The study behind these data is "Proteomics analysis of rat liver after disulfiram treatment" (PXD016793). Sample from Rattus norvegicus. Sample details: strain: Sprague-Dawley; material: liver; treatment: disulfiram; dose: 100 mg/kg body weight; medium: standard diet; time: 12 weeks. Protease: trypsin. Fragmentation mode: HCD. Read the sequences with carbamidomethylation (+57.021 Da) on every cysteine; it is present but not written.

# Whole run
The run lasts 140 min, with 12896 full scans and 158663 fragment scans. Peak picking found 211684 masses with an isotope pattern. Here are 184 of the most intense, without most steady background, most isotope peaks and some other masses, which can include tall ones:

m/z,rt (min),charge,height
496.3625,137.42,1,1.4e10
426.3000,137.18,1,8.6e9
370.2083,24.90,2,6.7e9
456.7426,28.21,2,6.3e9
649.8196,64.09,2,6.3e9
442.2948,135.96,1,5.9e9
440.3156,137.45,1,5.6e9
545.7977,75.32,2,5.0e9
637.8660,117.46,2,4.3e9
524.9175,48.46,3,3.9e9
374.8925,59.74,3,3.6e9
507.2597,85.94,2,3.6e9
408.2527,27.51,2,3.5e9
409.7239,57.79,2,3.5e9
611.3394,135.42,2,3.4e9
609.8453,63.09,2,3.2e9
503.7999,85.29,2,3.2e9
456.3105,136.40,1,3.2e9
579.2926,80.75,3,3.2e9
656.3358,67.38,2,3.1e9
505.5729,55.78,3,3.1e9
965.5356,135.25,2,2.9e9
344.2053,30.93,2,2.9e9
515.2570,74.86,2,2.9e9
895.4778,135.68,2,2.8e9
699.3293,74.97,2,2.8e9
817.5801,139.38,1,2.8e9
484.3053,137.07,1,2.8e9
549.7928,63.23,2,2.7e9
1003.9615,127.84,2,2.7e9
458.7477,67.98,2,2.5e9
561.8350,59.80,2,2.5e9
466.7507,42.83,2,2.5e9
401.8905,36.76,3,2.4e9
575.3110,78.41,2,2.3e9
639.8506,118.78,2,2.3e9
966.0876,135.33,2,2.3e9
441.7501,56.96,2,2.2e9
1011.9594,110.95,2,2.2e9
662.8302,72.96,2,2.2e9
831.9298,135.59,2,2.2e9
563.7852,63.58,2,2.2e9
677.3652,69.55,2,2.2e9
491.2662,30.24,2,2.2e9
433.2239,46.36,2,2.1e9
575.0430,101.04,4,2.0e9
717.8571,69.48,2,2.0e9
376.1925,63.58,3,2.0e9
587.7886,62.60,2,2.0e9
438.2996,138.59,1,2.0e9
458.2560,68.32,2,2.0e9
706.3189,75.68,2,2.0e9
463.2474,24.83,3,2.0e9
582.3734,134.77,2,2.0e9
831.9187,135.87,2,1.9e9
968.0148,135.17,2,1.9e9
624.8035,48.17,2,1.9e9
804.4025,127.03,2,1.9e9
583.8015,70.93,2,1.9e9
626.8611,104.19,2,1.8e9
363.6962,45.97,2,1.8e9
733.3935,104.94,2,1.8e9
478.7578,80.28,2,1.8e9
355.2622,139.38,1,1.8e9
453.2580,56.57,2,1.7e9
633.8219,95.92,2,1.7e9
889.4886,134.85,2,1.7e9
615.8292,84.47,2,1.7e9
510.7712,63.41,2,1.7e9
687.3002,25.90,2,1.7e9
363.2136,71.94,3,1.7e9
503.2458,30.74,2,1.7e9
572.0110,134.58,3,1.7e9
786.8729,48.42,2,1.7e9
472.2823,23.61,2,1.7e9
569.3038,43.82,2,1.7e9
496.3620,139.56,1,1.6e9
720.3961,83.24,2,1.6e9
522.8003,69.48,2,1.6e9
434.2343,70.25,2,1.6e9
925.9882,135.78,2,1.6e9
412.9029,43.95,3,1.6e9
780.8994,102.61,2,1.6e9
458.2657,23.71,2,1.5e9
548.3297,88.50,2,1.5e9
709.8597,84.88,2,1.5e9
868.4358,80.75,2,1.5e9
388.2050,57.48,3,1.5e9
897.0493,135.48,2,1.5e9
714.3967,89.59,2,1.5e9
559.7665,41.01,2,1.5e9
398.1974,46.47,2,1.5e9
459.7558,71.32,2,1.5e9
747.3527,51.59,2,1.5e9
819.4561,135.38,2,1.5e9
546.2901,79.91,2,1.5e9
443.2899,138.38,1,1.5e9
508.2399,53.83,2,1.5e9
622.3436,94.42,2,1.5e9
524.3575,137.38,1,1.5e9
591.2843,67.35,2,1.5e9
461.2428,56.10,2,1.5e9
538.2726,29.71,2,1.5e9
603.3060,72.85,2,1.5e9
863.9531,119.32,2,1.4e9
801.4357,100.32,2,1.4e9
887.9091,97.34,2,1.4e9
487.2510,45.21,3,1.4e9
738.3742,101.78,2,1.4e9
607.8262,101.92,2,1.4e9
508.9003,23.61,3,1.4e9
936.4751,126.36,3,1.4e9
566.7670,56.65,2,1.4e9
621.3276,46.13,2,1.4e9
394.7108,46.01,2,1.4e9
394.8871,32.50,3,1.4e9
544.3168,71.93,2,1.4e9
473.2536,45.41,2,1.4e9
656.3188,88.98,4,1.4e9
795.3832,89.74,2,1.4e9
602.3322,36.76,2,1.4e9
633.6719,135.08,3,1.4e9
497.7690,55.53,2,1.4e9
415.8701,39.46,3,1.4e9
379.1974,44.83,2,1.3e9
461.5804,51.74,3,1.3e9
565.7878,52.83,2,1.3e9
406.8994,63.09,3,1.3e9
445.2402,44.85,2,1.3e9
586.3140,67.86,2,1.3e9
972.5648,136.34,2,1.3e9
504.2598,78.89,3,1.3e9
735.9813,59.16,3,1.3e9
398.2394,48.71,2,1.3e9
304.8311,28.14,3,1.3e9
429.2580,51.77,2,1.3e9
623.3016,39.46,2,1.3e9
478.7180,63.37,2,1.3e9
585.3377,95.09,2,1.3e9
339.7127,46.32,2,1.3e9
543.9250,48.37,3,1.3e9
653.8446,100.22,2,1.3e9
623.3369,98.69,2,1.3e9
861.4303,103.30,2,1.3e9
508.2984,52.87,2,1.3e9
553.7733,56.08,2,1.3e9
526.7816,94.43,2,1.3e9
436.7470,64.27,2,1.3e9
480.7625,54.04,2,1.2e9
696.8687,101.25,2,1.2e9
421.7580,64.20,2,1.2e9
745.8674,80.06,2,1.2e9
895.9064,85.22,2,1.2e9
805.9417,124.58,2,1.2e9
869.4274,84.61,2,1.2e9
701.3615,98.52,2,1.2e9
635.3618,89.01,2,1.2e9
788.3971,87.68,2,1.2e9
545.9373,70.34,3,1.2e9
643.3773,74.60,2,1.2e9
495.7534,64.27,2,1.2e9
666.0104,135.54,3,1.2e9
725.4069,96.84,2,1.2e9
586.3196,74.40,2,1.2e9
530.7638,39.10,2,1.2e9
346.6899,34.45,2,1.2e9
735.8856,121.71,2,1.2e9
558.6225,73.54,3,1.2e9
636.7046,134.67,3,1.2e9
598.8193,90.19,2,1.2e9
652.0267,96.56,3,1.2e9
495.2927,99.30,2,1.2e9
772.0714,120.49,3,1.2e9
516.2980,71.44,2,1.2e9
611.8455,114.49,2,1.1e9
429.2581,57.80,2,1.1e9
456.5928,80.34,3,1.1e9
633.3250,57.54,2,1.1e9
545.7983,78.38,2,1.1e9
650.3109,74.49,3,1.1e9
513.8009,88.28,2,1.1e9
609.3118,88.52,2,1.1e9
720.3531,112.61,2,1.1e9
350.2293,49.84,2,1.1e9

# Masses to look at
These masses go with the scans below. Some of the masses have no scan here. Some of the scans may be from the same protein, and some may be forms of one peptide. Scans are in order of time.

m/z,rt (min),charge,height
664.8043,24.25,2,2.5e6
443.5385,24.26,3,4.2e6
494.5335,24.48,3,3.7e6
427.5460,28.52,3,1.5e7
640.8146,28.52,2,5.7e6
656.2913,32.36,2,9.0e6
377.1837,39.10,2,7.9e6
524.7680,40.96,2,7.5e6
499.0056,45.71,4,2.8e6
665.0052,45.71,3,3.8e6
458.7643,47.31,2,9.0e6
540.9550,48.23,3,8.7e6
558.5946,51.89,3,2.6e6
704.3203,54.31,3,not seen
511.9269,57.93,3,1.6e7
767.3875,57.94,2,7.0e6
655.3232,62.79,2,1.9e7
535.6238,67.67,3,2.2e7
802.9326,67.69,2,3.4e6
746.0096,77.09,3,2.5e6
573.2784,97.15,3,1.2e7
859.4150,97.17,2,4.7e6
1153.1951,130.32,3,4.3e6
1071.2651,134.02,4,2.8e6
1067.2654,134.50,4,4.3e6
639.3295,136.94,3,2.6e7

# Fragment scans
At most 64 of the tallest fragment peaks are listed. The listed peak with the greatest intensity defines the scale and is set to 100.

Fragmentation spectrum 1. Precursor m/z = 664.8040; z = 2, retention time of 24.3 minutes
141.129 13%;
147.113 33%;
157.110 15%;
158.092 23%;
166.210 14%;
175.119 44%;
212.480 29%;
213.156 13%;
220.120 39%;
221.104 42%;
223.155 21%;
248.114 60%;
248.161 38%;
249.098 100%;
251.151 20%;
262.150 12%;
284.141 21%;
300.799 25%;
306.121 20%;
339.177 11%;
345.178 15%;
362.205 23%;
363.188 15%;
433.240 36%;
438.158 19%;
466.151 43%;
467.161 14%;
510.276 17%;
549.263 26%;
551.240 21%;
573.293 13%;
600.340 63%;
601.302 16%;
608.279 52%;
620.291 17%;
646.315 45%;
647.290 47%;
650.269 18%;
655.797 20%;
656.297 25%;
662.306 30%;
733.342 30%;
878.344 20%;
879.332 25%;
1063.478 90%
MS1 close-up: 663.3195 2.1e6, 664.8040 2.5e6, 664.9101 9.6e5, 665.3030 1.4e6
Assignment: QHGCLANDANTK, very strong, 99%
From: ADP-ribosylation factor GTPase-activating protein 2 (Arfgap2, Q3MID3)
Ions assigned:
y1+ +K: 147.11
y2+ +T: 248.16
y3+ +N: 362.21
y4+ +A: 433.24
y6+ +ND: 662.31
y7+ +A: 733.34
y10+ +GCL: 1063.48
y3-NH3+: 345.18
b2-H2O+: 248.11
b2-NH3+: 249.10
b3-NH3+: 306.12
b4-NH3+: 466.15
b6-NH3+: 650.27
b8-H2O+: 878.34
b8-NH3+: 879.33
prec-H2O++: 655.80
prec-NH3++: 656.30

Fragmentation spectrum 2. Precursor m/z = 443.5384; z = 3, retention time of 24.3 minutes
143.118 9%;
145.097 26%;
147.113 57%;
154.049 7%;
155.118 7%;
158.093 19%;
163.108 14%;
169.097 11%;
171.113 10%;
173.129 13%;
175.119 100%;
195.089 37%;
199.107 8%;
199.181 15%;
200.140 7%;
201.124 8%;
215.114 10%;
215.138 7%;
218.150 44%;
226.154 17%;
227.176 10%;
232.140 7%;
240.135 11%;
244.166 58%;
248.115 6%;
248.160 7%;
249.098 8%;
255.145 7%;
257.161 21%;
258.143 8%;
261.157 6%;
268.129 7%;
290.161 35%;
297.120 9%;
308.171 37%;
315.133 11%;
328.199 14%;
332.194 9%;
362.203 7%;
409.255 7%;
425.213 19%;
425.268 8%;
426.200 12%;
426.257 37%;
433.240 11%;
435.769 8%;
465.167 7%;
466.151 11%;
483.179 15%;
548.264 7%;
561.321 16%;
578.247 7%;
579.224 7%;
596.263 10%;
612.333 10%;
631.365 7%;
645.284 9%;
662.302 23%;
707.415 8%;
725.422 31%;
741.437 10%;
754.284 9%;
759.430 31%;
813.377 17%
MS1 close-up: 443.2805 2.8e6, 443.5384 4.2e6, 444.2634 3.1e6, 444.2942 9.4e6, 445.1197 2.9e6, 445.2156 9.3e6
Same neutral mass as scan 1, at another charge and at about the same time. Recurring here: that scan's y1+, y2+, y3+, y4+ and y6+.
Assignment: QHGCLANDANTK, very strong, 99%
From: ADP-ribosylation factor GTPase-activating protein 2 (Arfgap2, Q3MID3)
Ions assigned:
y1+ +K: 147.11
y2+ +T: 248.16
y3+ +N: 362.20
y4+ +A: 433.24
y5+ +D: 548.26
y6+ +N: 662.30
b4+: 483.18
b5+ +L: 596.26
y6-NH3+: 645.28
b2-H2O+: 248.12
b2-NH3+: 249.10
b4-H2O+: 465.17
b4-NH3+: 466.15
b5-H2O+: 578.25
b5-NH3+: 579.22

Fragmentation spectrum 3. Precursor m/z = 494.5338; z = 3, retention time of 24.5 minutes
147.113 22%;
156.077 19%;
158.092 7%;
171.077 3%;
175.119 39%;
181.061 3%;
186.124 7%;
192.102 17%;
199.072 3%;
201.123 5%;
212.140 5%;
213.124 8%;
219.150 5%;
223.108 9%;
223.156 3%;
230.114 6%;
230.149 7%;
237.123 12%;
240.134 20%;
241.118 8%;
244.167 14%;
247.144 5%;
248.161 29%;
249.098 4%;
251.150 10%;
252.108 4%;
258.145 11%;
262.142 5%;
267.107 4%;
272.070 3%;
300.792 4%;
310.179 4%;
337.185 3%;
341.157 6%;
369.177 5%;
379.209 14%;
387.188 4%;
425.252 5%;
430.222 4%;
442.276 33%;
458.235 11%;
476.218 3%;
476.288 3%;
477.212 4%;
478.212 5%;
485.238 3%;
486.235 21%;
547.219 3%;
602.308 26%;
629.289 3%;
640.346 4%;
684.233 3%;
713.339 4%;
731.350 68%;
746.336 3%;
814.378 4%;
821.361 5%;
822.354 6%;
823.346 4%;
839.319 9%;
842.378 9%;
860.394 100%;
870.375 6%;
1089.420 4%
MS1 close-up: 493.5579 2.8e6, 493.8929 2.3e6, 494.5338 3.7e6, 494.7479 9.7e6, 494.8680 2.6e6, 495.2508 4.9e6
Assignment: not identified
Some peaks fit a peptide that may have been co-isolated: KEECPAVR/2 at m/z 494.75, with y1+ 175.12, b2+ 258.15, b3+ 387.19, y4+ 442.28, b4+ 547.22, y5+ 602.31, y6+ 731.35, b7+ 814.38, y7+ 860.39

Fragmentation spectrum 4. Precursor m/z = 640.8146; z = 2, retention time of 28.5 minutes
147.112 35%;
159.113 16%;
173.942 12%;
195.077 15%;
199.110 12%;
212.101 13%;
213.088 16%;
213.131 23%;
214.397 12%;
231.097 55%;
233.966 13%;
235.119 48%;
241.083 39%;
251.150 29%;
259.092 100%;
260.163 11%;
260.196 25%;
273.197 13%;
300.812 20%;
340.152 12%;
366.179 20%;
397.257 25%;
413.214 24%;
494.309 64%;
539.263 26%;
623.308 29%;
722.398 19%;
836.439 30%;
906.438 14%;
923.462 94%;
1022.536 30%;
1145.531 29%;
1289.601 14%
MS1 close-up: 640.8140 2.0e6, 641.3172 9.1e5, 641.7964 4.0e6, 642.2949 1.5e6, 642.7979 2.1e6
Assignment: EEVSNNNPHLK, very strong, 99%
From: GrpE protein homolog 1, mitochondrial (Grpel1, P97576)
Ions assigned:
y1+ +K: 147.11
y2+ +L: 260.20
y3+ +H: 397.26
y4+ +P: 494.31
y6+ +NN: 722.40
y7+ +N: 836.44
y8+ +S: 923.46
y9+ +V: 1022.54
b2+ +EE: 259.09
y8-NH3+: 906.44
b2-H2O+: 241.08
b3-H2O+: 340.15
a2+: 231.10
int PH: 235.12
int HL: 251.15

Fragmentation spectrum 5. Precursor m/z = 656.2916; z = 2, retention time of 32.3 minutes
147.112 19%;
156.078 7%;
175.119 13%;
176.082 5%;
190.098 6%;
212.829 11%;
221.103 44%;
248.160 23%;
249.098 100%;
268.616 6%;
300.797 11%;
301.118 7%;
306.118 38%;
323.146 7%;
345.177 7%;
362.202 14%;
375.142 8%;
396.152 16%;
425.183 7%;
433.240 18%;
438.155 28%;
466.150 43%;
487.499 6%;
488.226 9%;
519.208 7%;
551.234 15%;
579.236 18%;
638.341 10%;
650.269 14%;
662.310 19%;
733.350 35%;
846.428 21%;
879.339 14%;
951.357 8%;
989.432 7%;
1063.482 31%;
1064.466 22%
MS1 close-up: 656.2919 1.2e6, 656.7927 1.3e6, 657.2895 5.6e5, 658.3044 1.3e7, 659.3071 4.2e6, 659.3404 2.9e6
Against scan 2, this peptide measures about 17.02 Da lighter. The peaks in common include scan 2's y1+, y2+, y3+, y4+ and y6+. Moved by the same mass: that scan's b4+ to 466.15, b5+ to 579.24.
Assignment: [-17.0265]-QHGCLANDANTK, very strong, 99%
From: ADP-ribosylation factor GTPase-activating protein 2 (Arfgap2, Q3MID3)
Ions assigned:
y1+ +K: 147.11
y2+ +T: 248.16
y3+ +N: 362.20
y4+ +A: 433.24
y6+ +ND: 662.31
y7+ +A: 733.35
y8+ +L: 846.43
y10+ +GC: 1063.48
b2+ +[-17.0265]-QH: 249.10
b3+ +G: 306.12
b4+ +C: 466.15
b5+ +L: 579.24
b6+ +A: 650.27
b8+ +ND: 879.34
y3-NH3+: 345.18
y6-NH3++: 323.15
y9-NH3+: 989.43
a2+: 221.10
a4+: 438.16

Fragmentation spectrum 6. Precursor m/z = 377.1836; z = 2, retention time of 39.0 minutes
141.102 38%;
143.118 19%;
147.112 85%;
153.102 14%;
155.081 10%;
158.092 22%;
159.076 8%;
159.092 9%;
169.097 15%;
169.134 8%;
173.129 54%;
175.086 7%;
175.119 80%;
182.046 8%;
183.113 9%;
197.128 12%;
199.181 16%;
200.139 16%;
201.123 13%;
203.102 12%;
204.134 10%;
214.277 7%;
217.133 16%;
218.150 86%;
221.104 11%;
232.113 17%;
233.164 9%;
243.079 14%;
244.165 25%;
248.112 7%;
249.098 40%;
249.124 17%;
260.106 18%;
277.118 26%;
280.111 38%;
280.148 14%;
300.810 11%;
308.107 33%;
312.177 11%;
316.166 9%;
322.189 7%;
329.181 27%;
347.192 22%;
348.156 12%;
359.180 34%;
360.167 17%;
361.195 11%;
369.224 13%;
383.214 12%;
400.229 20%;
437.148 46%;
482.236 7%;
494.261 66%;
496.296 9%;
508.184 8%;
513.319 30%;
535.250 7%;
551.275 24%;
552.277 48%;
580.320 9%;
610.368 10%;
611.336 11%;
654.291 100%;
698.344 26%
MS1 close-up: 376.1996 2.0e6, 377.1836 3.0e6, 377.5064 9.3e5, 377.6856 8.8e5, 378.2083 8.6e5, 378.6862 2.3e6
Assignment: MAGFEAK, strong, 95%
From: a variant or close relative of Proteasome subunit beta type-7 (Psmb7, Q9JHW0)
Ions assigned:
y1+ +K: 147.11
y2+ +A: 218.15
y3+ +E: 347.19
y4+ +F: 494.26
b3+ +MAG: 260.11
y2-H2O+: 200.14
y2-NH3+: 201.12
y3-H2O+: 329.18
a3+: 232.11
int FEA: 348.16

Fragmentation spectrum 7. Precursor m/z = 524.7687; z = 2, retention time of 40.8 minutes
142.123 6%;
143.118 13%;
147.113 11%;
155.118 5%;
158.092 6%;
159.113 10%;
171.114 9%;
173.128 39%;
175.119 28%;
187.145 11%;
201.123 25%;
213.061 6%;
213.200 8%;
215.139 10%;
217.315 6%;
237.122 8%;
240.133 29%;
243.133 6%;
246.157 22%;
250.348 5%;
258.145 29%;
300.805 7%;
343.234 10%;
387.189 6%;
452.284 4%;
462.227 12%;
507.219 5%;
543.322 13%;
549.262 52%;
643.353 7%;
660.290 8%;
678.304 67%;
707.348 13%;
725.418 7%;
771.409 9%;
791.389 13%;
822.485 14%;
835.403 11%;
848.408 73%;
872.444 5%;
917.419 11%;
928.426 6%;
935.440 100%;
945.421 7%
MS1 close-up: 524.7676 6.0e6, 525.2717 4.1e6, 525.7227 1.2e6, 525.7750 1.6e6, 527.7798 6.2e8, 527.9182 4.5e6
Assignment: ISGLESSEAR, very strong, 99%
From: ADP-ribosylation factor GTPase-activating protein 2 (Arfgap2, Q3MID3)
Ions assigned:
y1+ +R: 175.12
y2+ +A: 246.16
y4+ +SE: 462.23
y5+ +S: 549.26
y6+ +E: 678.30
y7+ +L: 791.39
y8+ +G: 848.41
y9+ +S: 935.44
b2+ +IS: 201.12
b3+ +G: 258.15
y1-NH3+: 158.09
y6-H2O+: 660.29
y7-H2O++: 387.19
b3-H2O+: 240.13
a2+: 173.13
int GL-CO: 143.12
int GL: 171.11
int LE-CO: 215.14
int LE: 243.13

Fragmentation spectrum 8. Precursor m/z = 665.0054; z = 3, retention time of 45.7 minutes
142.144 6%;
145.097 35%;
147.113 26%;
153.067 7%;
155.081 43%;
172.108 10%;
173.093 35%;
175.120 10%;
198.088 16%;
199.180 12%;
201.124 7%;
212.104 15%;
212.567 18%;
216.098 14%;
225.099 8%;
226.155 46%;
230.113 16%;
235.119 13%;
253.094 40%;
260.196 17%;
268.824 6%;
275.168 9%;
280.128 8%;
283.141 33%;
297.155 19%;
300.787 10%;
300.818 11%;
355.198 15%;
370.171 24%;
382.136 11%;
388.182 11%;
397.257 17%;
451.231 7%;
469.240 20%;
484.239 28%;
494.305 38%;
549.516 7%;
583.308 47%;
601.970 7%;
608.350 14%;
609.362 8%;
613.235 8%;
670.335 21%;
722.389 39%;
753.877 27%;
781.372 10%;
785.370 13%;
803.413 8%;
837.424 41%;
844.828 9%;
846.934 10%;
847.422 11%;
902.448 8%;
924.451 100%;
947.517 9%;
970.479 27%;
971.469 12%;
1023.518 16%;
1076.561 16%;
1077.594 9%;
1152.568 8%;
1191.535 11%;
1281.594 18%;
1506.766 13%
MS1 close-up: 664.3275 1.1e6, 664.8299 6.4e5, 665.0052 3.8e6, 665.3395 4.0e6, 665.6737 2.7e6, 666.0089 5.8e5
Against scan 4, the neutral mass is about 712.38 Da heavier. The peaks in common include that scan's y1+, y2+, y3+, y4+ and y6+.
Assignment: ATQSVPKEEVSN[+0.9840]NNPHLK, strong, 90%; or ATQSVPKEEVSNN[+0.9840]NPHLK, very weak, 10%
From: GrpE protein homolog 1, mitochondrial (Grpel1, P97576)
Ions assigned (first sequence):
y1+ +K: 147.11
y2+ +L: 260.20
y3+ +H: 397.26
y4+ +P: 494.31
y5+ +N: 608.35
y6+ +N: 722.39
y7+ +N[+0.9840]: 837.42
y8+ +S: 924.45
y9+ +V: 1023.52
y10+ +E: 1152.57
y11+ +E: 1281.59
y13+ +PK: 1506.77
y13++: 753.88
y14++ +V: 803.41
y15++ +S: 846.93
b2+ +AT: 173.09
b4+ +QS: 388.18
b9+: 970.48
y16-NH3++: 902.45
b2-H2O+: 155.08
b3-H2O+: 283.14
b4-H2O+: 370.17
b5-H2O+: 469.24
a2+: 145.10
int QS-H2O: 198.09
int NP: 212.10
int QS: 216.10
int PK: 226.16
int TQ: 230.11
int PH: 235.12
int PKE: 355.20
int PKEE: 484.24
int PKEEV: 583.31
int PKEEVS: 670.34

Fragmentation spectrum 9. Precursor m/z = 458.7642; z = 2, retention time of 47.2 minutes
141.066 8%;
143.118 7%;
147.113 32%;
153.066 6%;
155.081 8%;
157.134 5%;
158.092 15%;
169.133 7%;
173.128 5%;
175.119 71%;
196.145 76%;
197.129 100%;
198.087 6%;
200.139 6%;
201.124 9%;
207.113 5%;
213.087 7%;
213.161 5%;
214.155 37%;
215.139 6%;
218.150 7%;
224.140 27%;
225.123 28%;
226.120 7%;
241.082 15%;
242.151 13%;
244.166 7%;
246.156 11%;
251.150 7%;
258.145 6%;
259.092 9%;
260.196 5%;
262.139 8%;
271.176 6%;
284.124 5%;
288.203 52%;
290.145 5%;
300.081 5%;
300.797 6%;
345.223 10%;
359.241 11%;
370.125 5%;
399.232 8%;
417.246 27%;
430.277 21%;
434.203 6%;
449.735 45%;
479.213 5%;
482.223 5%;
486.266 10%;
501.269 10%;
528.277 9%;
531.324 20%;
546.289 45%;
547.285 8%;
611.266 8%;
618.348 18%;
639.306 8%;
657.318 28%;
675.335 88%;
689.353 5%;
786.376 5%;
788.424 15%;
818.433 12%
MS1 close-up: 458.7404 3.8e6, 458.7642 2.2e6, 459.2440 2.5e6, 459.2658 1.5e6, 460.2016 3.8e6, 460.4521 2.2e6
Assignment: QLGSTALAR, very strong, 99%
From: ADP-ribosylation factor GTPase-activating protein 2 (Arfgap2, Q3MID3)
Ions assigned:
y1+ +R: 175.12
y2+ +A: 246.16
y3+ +L: 359.24
y4+ +A: 430.28
y5+ +T: 531.32
b2+ +QL: 242.15
y1-NH3+: 158.09
b2-H2O+: 224.14
b2-NH3+: 225.12
a2+: 214.16
a3+: 271.18
int LGS: 258.15

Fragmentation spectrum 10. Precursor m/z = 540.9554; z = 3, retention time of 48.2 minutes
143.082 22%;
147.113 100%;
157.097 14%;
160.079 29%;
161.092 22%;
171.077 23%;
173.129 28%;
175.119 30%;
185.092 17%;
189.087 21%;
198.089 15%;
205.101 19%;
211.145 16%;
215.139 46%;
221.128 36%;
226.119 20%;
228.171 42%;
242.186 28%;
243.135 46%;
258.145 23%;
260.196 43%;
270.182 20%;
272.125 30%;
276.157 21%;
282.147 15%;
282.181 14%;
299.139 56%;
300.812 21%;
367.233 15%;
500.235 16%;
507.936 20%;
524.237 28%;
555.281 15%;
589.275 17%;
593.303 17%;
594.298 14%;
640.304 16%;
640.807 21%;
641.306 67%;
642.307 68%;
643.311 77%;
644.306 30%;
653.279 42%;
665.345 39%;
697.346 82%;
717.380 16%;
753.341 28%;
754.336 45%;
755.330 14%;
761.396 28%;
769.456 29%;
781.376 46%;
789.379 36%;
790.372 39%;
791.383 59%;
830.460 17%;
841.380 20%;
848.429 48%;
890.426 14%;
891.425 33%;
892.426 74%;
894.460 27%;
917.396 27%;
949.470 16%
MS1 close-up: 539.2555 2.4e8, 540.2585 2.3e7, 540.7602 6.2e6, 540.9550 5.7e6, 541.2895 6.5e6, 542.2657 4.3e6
Assignment: VKLEEQLKETM[+15.9949]EK, very strong, 99%
From: GrpE protein homolog 1, mitochondrial (Grpel1, P97576)
Ions assigned:
y1+ +K: 147.11
y2+ +E: 276.16
y4+ +TM[+15.9949]: 524.24
y5+ +E: 653.28
y6+ +K: 781.38
y7+ +L: 894.46
y10++ +EEQ: 640.81
y11++ +L: 697.35
y12++ +K: 761.40
y12+++: 507.94
b2+ +VK: 228.17
y2-H2O+: 258.15
y6-CH4SO+: 717.38
y7-CH4SO+: 830.46
y11-CH4SO++: 665.35
b2-NH3+: 211.15
int LEEQ: 500.24

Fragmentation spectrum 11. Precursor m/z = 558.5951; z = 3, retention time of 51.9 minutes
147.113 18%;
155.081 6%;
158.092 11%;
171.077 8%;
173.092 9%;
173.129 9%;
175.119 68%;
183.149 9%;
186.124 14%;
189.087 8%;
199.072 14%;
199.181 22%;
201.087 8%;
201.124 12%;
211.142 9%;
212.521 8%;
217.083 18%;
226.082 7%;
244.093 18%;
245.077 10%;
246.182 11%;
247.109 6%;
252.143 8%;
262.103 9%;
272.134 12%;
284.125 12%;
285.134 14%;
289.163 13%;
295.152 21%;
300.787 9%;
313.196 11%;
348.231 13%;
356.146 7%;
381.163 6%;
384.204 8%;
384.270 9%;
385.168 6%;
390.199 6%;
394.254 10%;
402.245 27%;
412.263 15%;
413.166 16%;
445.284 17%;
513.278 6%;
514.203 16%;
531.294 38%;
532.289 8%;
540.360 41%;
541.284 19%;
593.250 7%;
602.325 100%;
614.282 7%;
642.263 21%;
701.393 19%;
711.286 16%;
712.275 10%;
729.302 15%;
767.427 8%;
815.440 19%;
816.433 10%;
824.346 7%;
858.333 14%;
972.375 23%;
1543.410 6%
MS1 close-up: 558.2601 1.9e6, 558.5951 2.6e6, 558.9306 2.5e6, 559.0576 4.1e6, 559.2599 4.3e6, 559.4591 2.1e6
Assignment: no reliable match

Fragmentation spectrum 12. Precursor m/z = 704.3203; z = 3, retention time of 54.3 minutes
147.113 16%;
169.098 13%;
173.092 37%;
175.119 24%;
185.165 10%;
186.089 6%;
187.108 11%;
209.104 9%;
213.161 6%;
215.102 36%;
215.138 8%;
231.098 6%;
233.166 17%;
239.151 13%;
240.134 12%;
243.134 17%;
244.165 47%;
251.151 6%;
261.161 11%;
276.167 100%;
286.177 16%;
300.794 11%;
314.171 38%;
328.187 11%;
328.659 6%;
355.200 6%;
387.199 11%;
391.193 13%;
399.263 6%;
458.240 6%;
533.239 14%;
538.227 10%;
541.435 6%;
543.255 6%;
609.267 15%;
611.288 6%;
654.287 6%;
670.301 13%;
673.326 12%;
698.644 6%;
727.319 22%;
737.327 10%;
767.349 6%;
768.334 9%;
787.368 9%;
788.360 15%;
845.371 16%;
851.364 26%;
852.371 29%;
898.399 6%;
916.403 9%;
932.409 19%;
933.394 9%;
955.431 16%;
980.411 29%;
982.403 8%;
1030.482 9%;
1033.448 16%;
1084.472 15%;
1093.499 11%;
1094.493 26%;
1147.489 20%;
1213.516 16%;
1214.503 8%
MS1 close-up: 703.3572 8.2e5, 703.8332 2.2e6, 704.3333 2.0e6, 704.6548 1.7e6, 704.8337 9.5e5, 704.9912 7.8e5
Assignment: QKNN[+0.9840]GQNLEEDLGHCEPK, moderate, 75%; or QKN[+0.9840]NGQNLEEDLGHCEPK, very weak, 15%
From: GrpE protein homolog 1, mitochondrial (Grpel1, P97576)
Ions assigned (first sequence):
y1+ +K: 147.11
y2+ +P: 244.17
y3++ +E: 187.11
y4+ +C: 533.24
y5+ +H: 670.30
y6+ +G: 727.32
y8+ +DL: 955.43
y9+ +E: 1084.47
y10+ +E: 1213.52
b5+: 543.26
y3-H2O+: 355.20
b2-H2O+: 239.15
b2-NH3+: 240.13
b6-NH3+: 654.29
b7-H2O+: 767.35
b7-NH3+: 768.33
prec-NH3+++: 698.64

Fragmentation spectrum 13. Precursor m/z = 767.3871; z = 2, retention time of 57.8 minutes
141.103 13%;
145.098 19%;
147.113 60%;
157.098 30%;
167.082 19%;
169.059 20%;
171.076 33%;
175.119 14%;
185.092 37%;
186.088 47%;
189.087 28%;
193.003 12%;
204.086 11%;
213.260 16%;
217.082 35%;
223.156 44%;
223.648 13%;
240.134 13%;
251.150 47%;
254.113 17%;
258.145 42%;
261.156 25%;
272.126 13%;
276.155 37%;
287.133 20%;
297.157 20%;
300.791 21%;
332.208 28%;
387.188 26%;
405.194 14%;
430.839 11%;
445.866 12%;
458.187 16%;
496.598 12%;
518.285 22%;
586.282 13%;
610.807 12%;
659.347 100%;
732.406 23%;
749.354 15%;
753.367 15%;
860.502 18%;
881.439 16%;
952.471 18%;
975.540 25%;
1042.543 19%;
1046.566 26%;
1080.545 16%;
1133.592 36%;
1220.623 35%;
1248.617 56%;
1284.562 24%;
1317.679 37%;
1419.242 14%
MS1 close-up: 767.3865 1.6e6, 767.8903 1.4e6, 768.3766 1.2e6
Assignment: TDPSSADKTLLEEK, very strong, 99%
From: GrpE protein homolog 1, mitochondrial (Grpel1, P97576)
Ions assigned:
y1+ +K: 147.11
y2+ +E: 276.16
y3+ +E: 405.19
y4+ +L: 518.29
y6+ +TL: 732.41
y7+ +K: 860.50
y8+ +D: 975.54
y9+ +A: 1046.57
y10+ +S: 1133.59
y11+ +S: 1220.62
y11++: 610.81
y12+ +P: 1317.68
y12++: 659.35
b2+ +TD: 217.08
y2-H2O+: 258.15
y3-H2O+: 387.19
a2+: 189.09
int PS-CO: 157.10
int PS-H2O: 167.08
int PS: 185.09
int PSSAD: 458.19
int PSSADK: 586.28

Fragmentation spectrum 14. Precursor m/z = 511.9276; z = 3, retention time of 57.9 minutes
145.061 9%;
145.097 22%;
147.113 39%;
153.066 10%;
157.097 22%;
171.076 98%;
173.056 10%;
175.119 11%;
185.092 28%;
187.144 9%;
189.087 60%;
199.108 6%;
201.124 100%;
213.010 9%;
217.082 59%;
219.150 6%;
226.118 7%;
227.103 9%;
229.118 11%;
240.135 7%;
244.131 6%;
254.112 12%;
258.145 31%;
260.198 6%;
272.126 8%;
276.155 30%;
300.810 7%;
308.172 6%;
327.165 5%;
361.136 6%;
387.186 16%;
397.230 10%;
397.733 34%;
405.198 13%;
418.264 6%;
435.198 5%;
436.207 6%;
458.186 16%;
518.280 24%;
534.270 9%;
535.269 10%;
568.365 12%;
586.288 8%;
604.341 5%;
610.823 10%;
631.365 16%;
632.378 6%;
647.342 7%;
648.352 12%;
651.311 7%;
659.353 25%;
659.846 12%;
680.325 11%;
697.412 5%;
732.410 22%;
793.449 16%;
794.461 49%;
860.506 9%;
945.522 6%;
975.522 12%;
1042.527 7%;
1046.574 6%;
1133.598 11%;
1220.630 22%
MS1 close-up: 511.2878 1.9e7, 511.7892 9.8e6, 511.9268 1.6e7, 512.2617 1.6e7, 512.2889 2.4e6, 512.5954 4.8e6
Same neutral mass as scan 13, in a different charge state and at about the same time. The peaks in common include that scan's y4+, y6+, y7+, y8+, y9+, y10+, y11+ and y12++.
Assignment: TDPSSADKTLLEEK, very strong, 99%
From: GrpE protein homolog 1, mitochondrial (Grpel1, P97576)
Ions assigned:
y1+ +K: 147.11
y2+ +E: 276.16
y3+ +E: 405.20
y4+ +L: 518.28
y5+ +L: 631.37
y6+ +T: 732.41
y7+ +K: 860.51
y8+ +D: 975.52
y9+ +A: 1046.57
y10+ +S: 1133.60
y11+ +S: 1220.63
y11++: 610.82
y12++ +P: 659.35
b2+ +TD: 217.08
y2-H2O+: 258.15
y3-H2O+: 387.19
a2+: 189.09
int SSAD: 361.14
int PSSAD: 458.19

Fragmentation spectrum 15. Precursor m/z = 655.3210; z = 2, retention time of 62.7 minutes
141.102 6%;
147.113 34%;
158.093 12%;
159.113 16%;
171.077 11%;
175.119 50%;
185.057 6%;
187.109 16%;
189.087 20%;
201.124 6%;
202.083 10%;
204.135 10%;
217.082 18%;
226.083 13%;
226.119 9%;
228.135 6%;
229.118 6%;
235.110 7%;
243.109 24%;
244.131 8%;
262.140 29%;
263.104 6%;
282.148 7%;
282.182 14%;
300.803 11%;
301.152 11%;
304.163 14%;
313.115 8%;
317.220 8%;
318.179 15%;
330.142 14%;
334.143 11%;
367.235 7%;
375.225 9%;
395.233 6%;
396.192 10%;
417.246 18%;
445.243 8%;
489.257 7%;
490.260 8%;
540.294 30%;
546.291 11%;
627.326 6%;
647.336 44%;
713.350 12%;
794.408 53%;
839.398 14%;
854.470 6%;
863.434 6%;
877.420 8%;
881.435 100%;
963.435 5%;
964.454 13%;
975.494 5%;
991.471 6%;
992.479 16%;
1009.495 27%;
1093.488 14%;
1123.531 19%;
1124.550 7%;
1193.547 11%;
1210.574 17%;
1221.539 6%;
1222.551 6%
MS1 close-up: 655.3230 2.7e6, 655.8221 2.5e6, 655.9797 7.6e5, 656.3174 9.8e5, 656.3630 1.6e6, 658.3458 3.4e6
Assignment: VSNQSFTEIER, very strong, 99%
From: ADP-ribosylation factor GTPase-activating protein 2 (Arfgap2, Q3MID3)
Ions assigned:
y1+ +R: 175.12
y2+ +E: 304.16
y3+ +I: 417.25
y4+ +E: 546.29
y5+ +T: 647.34
y6+ +F: 794.41
y7+ +S: 881.44
y8+ +Q: 1009.50
y9+ +N: 1123.53
y10+ +S: 1210.57
b2+ +VS: 187.11
b3+ +N: 301.15
y1-NH3+: 158.09
y7-H2O+: 863.43
y8-NH3+: 992.48
y10-NH3+: 1193.55
a2+: 159.11
int SN: 202.08
int SF: 235.11
int NQ: 243.11
int SNQ: 330.14

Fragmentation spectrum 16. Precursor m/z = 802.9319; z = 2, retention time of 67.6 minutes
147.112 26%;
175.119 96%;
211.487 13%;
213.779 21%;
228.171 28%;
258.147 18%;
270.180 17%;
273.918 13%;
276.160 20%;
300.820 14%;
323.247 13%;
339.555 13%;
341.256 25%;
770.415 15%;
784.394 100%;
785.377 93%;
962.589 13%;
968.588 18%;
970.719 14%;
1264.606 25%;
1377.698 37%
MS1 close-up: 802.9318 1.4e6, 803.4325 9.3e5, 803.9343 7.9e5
Against scan 10, this peptide measures about 16.00 Da lighter. Recurring here: scan 10's b2+, y1+ and y2+.
Assignment: VKLEEQLKETMEK, strong, 90%
From: GrpE protein homolog 1, mitochondrial (Grpel1, P97576)
Ions assigned:
y1+ +K: 147.11
y2+ +E: 276.16
y10+: 1264.61
y11+ +L: 1377.70
b2+ +VK: 228.17
b3+ +L: 341.26
b8+: 968.59
y2-H2O+: 258.15
b3-H2O+: 323.25

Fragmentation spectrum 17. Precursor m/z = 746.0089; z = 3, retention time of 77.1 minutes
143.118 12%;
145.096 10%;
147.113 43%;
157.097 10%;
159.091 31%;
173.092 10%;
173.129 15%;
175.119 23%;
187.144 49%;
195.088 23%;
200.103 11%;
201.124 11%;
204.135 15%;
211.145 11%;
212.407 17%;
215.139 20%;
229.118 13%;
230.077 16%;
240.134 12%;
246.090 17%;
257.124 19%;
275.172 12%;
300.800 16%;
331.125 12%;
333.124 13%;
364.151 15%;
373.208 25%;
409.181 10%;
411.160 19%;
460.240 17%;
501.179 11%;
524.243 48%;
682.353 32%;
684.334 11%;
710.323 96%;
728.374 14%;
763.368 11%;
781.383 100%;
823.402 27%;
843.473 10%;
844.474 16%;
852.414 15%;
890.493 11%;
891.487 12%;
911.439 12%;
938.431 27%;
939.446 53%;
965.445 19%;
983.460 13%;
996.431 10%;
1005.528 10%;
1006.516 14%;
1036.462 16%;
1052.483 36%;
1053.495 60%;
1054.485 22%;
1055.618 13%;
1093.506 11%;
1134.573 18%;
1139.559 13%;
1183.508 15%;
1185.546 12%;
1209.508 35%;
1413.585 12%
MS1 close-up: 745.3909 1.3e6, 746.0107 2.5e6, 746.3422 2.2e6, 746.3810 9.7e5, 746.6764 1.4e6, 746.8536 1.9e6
Assignment: HGTDLWIDNMNSAPSHSPEK, very strong, 99%
From: ADP-ribosylation factor GTPase-activating protein 2 (Arfgap2, Q3MID3)
Ions assigned:
y1+ +K: 147.11
y3+ +PE: 373.21
y4+ +S: 460.24
y6+ +SH: 684.33
y7+ +P: 781.38
y8+ +A: 852.41
y9+ +S: 939.45
y10+ +N: 1053.50
y13+ +DNM: 1413.59
b2+ +HG: 195.09
b4+ +TD: 411.16
b5+ +L: 524.24
b6+ +W: 710.32
b7+ +I: 823.40
b8+ +D: 938.43
b9+ +N: 1052.48
b10+ +M: 1183.51
y7-H2O+: 763.37
y10-NH3+: 1036.46
int DL-CO: 201.12
int DL: 229.12
int DN: 230.08
int NM: 246.09
int MNS: 333.12
int PSHS: 409.18
Imm-W: 159.09

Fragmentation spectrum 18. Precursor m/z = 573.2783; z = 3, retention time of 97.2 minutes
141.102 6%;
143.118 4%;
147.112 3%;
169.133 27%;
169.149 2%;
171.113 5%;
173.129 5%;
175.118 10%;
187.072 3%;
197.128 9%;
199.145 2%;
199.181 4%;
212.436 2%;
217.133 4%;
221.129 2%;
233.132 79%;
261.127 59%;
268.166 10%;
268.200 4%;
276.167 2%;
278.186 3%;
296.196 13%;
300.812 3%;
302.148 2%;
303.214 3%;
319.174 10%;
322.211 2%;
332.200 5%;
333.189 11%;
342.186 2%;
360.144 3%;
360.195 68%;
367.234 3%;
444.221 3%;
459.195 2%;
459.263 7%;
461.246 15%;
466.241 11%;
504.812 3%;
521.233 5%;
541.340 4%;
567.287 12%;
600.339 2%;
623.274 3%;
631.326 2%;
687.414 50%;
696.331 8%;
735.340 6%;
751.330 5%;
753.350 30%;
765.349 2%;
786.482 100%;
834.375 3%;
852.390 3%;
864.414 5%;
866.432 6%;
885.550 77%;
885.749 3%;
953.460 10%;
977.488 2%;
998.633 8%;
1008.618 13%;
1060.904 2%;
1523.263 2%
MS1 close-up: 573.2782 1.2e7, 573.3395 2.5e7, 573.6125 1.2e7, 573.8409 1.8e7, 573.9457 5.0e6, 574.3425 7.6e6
Assignment: YKDNPFSLGETFGSR, very strong, 99%
From: ADP-ribosylation factor GTPase-activating protein 2 (Arfgap2, Q3MID3)
Ions assigned:
y1+ +R: 175.12
y3+ +GS: 319.17
y4+ +F: 466.24
y5+ +T: 567.29
y6+ +E: 696.33
y7+ +G: 753.35
y8+ +L: 866.43
y9+ +S: 953.46
b4+: 521.23
b6+ +PF: 765.35
b7+ +S: 852.39
y3-NH3+: 302.15
y7-H2O+: 735.34
b7-H2O+: 834.38
Probable second peptide in the scan: M[+15.9949]LVVLLQGTR/2 at m/z 573.34, with b2+ 261.13, y2+ 276.17, y3+ 333.19, b3+ 360.20, b4+ 459.26, y4+ 461.25, y6+ 687.41, y7+ 786.48, y8+ 885.55, y9+ 998.63

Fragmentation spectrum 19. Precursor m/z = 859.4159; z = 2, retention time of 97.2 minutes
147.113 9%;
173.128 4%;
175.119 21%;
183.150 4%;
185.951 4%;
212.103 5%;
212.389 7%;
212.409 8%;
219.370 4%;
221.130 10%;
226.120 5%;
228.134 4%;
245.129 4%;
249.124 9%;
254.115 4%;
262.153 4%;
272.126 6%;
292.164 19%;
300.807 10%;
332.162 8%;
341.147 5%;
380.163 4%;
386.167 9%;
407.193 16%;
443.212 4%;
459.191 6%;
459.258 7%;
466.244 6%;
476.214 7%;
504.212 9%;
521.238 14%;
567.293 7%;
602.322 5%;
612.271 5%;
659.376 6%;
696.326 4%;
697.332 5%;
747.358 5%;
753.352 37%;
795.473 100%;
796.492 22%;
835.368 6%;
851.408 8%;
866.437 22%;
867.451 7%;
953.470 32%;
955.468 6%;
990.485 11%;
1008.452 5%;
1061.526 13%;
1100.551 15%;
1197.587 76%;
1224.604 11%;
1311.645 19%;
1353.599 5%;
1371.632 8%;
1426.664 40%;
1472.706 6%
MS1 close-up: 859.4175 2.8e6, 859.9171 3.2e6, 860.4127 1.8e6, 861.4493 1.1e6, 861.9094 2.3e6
Same neutral mass as scan 18, at another charge and at about the same time. Recurring here: scan 18's b4+, y1+, y4+, y5+, y6+, y7+, y8+ and y9+.
Assignment: YKDNPFSLGETFGSR, very strong, 99%
From: ADP-ribosylation factor GTPase-activating protein 2 (Arfgap2, Q3MID3)
Ions assigned:
y1+ +R: 175.12
y2+ +S: 262.15
y4+ +FG: 466.24
y5+ +T: 567.29
y6+ +E: 696.33
y7+ +G: 753.35
y8+ +L: 866.44
y9+ +S: 953.47
y10+ +F: 1100.55
y11+ +P: 1197.59
y12+ +N: 1311.65
y13+ +D: 1426.66
b2+ +YK: 292.16
b3+ +D: 407.19
b4+ +N: 521.24
y2-NH3+: 245.13
b4-NH3+: 504.21
b6-H2O+: 747.36
b7-NH3+: 835.37
int NP: 212.10
int TF-CO: 221.13
int TF: 249.12
int PFS: 332.16

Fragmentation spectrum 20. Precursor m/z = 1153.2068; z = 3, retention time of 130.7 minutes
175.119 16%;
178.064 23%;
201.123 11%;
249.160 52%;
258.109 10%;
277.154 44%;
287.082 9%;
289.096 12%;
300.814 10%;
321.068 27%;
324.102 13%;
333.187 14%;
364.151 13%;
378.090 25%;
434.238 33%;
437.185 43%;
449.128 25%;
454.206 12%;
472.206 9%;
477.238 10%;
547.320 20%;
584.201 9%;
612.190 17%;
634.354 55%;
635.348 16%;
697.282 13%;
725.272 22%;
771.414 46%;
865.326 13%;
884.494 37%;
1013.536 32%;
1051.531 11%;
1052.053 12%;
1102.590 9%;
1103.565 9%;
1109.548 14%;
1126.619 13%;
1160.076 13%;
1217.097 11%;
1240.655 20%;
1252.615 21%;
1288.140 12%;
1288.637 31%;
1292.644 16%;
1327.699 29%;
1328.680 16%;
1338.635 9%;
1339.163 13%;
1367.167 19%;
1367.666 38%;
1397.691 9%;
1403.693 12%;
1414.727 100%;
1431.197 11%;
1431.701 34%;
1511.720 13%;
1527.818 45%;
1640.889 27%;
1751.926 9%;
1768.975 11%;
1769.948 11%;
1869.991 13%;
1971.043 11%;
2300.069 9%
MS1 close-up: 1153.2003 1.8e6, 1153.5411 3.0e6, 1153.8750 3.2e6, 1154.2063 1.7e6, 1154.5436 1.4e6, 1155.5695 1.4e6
Assignment: IYCCGAGTAADTDMTTQLISSNLELHSLTTGR, very strong, 99%
From: Proteasome subunit beta type-7 (Psmb7, Q9JHW0)
Ions assigned:
y1+ +R: 175.12
y3+ +TG: 333.19
y4+ +T: 434.24
y5+ +L: 547.32
y6+ +S: 634.35
y7+ +H: 771.41
y8+ +L: 884.49
y9+ +E: 1013.54
y10+ +L: 1126.62
y11+ +N: 1240.66
y12+ +S: 1327.70
y13+ +S: 1414.73
y14+ +I: 1527.82
y15+ +L: 1640.89
y16+ +Q: 1768.98
y17+ +T: 1869.99
y18+ +T: 1971.04
y19++ +M: 1051.53
y22++ +DTD: 1217.10
y23++ +A: 1252.62
y24++ +A: 1288.14
y26++ +GT: 1367.17
y28++ +GA: 1431.20
b2+ +IY: 277.15
b3+ +C: 437.19
b6+ +CGA: 725.27
y13-NH3+: 1397.69
y16-NH3+: 1751.93
b8-H2O+: 865.33
a2+: 249.16
a6+: 697.28
int IS: 201.12
int AAD: 258.11
int CGA: 289.10
int CC: 321.07
int YC: 324.10
int CCG: 378.09
int CCGA: 449.13
y24++ isotope: 1288.64
y26++ isotope: 1367.67
y28++ isotope: 1431.70

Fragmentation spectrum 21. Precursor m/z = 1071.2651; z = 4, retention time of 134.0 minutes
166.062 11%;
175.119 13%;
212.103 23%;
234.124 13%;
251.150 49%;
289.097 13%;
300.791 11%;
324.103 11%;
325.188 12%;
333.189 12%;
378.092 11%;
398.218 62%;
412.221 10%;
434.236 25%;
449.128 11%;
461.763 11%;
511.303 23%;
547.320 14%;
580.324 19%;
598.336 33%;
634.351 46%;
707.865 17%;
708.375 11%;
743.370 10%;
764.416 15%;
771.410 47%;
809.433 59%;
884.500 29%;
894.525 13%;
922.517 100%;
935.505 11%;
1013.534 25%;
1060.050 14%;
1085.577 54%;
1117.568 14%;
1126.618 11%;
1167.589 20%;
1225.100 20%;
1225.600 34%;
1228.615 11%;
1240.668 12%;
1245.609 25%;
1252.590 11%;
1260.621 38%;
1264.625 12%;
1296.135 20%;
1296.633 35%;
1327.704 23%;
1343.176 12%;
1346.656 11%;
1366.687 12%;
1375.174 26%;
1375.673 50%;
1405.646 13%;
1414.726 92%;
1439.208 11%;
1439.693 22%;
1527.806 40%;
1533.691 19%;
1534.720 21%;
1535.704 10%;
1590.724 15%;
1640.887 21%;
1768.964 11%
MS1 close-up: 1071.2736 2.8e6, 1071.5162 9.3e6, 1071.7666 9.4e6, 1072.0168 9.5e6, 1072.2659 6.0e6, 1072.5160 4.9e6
Against scan 20, this peptide measures about 824.43 Da heavier. Shared peaks include that scan's y9+, y10+, y11+, y12+, y13+, y14+, y15+ and y16+.
Assignment: IHFISPNIYCCGAGTAADTDM[+15.9949]TTQLISSNLELHSLTTGR, very strong, 99%
From: Proteasome subunit beta type-7 (Psmb7, Q9JHW0)
Ions assigned:
y1+ +R: 175.12
y3+ +TG: 333.19
y4+ +T: 434.24
y5+ +L: 547.32
y6+ +S: 634.35
y7+ +H: 771.41
y8+ +L: 884.50
y9+ +E: 1013.53
y10+ +L: 1126.62
y11+ +N: 1240.67
y12+ +S: 1327.70
y13+ +S: 1414.73
y13++: 707.87
y14+ +I: 1527.81
y14++: 764.42
y15+ +L: 1640.89
y16+ +Q: 1768.96
y17++ +T: 935.51
y21++: 1167.59
y22++ +D: 1225.10
y23++ +A: 1260.62
y24++ +A: 1296.14
y25++ +T: 1346.66
y26++ +G: 1375.17
y28++ +GA: 1439.21
b2+ +IH: 251.15
b3+ +F: 398.22
b4+ +I: 511.30
b5+ +S: 598.34
b7+ +PN: 809.43
b8+ +I: 922.52
b8++: 461.76
b9+ +Y: 1085.58
b10+ +C: 1245.61
b11+ +C: 1405.65
b13+ +GA: 1533.69
b14+ +G: 1590.72
y23-CH4SO++: 1228.62
y26-CH4SO++: 1343.18
b5-H2O+: 580.32
a8+: 894.53
int PN: 212.10
int CGA: 289.10
int YC: 324.10
int PNI: 325.19
int CCG: 378.09
int ISPN: 412.22
int CCGA: 449.13
y22++ isotope: 1225.60
y24++ isotope: 1296.63
y26++ isotope: 1375.67

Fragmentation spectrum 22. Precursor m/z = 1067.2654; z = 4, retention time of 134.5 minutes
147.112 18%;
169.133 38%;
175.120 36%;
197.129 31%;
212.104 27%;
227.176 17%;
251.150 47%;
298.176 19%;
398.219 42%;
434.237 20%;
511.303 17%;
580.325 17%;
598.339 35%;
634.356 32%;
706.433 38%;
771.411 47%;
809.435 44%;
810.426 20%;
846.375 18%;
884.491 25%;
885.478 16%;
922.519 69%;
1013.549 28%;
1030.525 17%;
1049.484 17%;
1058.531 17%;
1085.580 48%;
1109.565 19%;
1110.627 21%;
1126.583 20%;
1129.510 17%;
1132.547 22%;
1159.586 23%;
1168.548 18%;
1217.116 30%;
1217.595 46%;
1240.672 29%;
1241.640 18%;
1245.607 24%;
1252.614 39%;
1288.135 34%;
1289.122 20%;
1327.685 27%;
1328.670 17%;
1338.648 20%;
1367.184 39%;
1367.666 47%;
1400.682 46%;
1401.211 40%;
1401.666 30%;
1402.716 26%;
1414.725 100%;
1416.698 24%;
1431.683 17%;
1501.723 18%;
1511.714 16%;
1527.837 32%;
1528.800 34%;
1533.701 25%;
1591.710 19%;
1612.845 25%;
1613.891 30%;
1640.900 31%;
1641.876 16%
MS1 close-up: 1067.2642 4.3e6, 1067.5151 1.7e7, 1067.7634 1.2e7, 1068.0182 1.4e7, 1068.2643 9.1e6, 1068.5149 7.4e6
Against scan 21, the neutral mass is about 16.00 Da lighter. Shared peaks include that scan's y7+, y8+, y9+, y11+, y12+, y13+, y14+ and y15+. Shifted by that mass, divided by the ion's charge: scan 21's y21++ to 1159.59, y22++ to 1217.12, y23++ to 1252.61, y24++ to 1288.14, y25++ to 1338.65.
Assignment: IHFISPNIYCCGAGTAADTDMTTQLISSNLELHSLTTGR, very strong, 99%
From: Proteasome subunit beta type-7 (Psmb7, Q9JHW0)
Ions assigned:
y1+ +R: 175.12
y4+ +TTG: 434.24
y6+ +SL: 634.36
y7+ +H: 771.41
y8+ +L: 884.49
y9+ +E: 1013.55
y11+ +NL: 1240.67
y12+ +S: 1327.69
y13+ +S: 1414.73
y14+ +I: 1527.84
y15+ +L: 1640.90
y21++: 1159.59
y22++ +D: 1217.12
y23++ +A: 1252.61
y24++ +A: 1288.14
y25++ +T: 1338.65
y26++ +G: 1367.18
y27++ +A: 1402.72
b2+ +IH: 251.15
b3+ +F: 398.22
b4+ +I: 511.30
b5+ +S: 598.34
b7+ +PN: 809.44
b8+ +I: 922.52
b9+ +Y: 1085.58
b10+ +C: 1245.61
b13+ +CGA: 1533.70
b15++ +GT: 846.38
b5-H2O+: 580.33
int PN: 212.10
int LI: 227.18
int ISP: 298.18

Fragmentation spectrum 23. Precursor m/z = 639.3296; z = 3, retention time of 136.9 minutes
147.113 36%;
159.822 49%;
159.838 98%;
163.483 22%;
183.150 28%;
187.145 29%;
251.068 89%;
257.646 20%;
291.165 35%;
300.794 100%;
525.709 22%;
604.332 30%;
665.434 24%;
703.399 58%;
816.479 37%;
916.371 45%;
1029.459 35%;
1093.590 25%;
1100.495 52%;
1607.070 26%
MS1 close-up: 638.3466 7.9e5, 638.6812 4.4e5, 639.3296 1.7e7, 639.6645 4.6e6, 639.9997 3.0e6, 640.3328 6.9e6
Assignment: unassigned

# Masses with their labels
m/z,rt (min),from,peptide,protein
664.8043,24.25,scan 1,QHGCLANDANTK,Arfgap2
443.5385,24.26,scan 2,QHGCLANDANTK,Arfgap2
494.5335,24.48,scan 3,unlabelled,-
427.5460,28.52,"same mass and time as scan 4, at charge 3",EEVSNNNPHLK,Grpel1
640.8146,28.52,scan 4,EEVSNNNPHLK,Grpel1
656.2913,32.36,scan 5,[-17.0265]-QHGCLANDANTK,Arfgap2
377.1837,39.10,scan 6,MAGFEAK,a variant or close relative of Psmb7
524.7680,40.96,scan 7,ISGLESSEAR,Arfgap2
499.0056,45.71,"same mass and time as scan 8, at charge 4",ATQSVPKEEVSN[+0.9840]NNPHLK (site uncertain),Grpel1
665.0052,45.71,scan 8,ATQSVPKEEVSN[+0.9840]NNPHLK (site uncertain),Grpel1
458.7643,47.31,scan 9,QLGSTALAR,Arfgap2
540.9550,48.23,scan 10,VKLEEQLKETM[+15.9949]EK,Grpel1
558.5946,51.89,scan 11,unlabelled,-
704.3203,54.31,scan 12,QKNN[+0.9840]GQNLEEDLGHCEPK (uncertain),Grpel1
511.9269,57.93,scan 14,TDPSSADKTLLEEK,Grpel1
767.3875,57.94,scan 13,TDPSSADKTLLEEK,Grpel1
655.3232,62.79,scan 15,VSNQSFTEIER,Arfgap2
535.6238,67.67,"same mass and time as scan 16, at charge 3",VKLEEQLKETMEK,Grpel1
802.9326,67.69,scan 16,VKLEEQLKETMEK,Grpel1
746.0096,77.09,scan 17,HGTDLWIDNMNSAPSHSPEK,Arfgap2
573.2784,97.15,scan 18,YKDNPFSLGETFGSR,Arfgap2
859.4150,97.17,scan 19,YKDNPFSLGETFGSR,Arfgap2
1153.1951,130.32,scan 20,IYCCGAGTAADTDMTTQLISSNLELHSLTTGR,Psmb7
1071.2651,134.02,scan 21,IHFISPNIYCCGAGTAADTDM[+15.9949]TTQLISSNLELHSLTTGR,Psmb7
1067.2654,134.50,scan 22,IHFISPNIYCCGAGTAADTDMTTQLISSNLELHSLTTGR,Psmb7
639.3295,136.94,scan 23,unlabelled,-

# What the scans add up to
- Scans 1, 2, 5, 7, 9, 15, 17, 18 and 19: 6 peptides of ADP-ribosylation factor GTPase-activating protein 2 (Arfgap2, Q3MID3). These scans cover residues 94-105, 120-148, 235-245, 357-371 and 412-421 of its 520 residues.
- Scans 4, 8, 10, 12, 13, 14 and 16: 5 peptides of GrpE protein homolog 1, mitochondrial (Grpel1, P97576). These scans cover residues 33-77 and 121-138 of its 217 residues.
- Scans 6, 20, 21 and 22: 3 peptides of Proteasome subunit beta type-7 (Psmb7, Q9JHW0) or of its close relatives.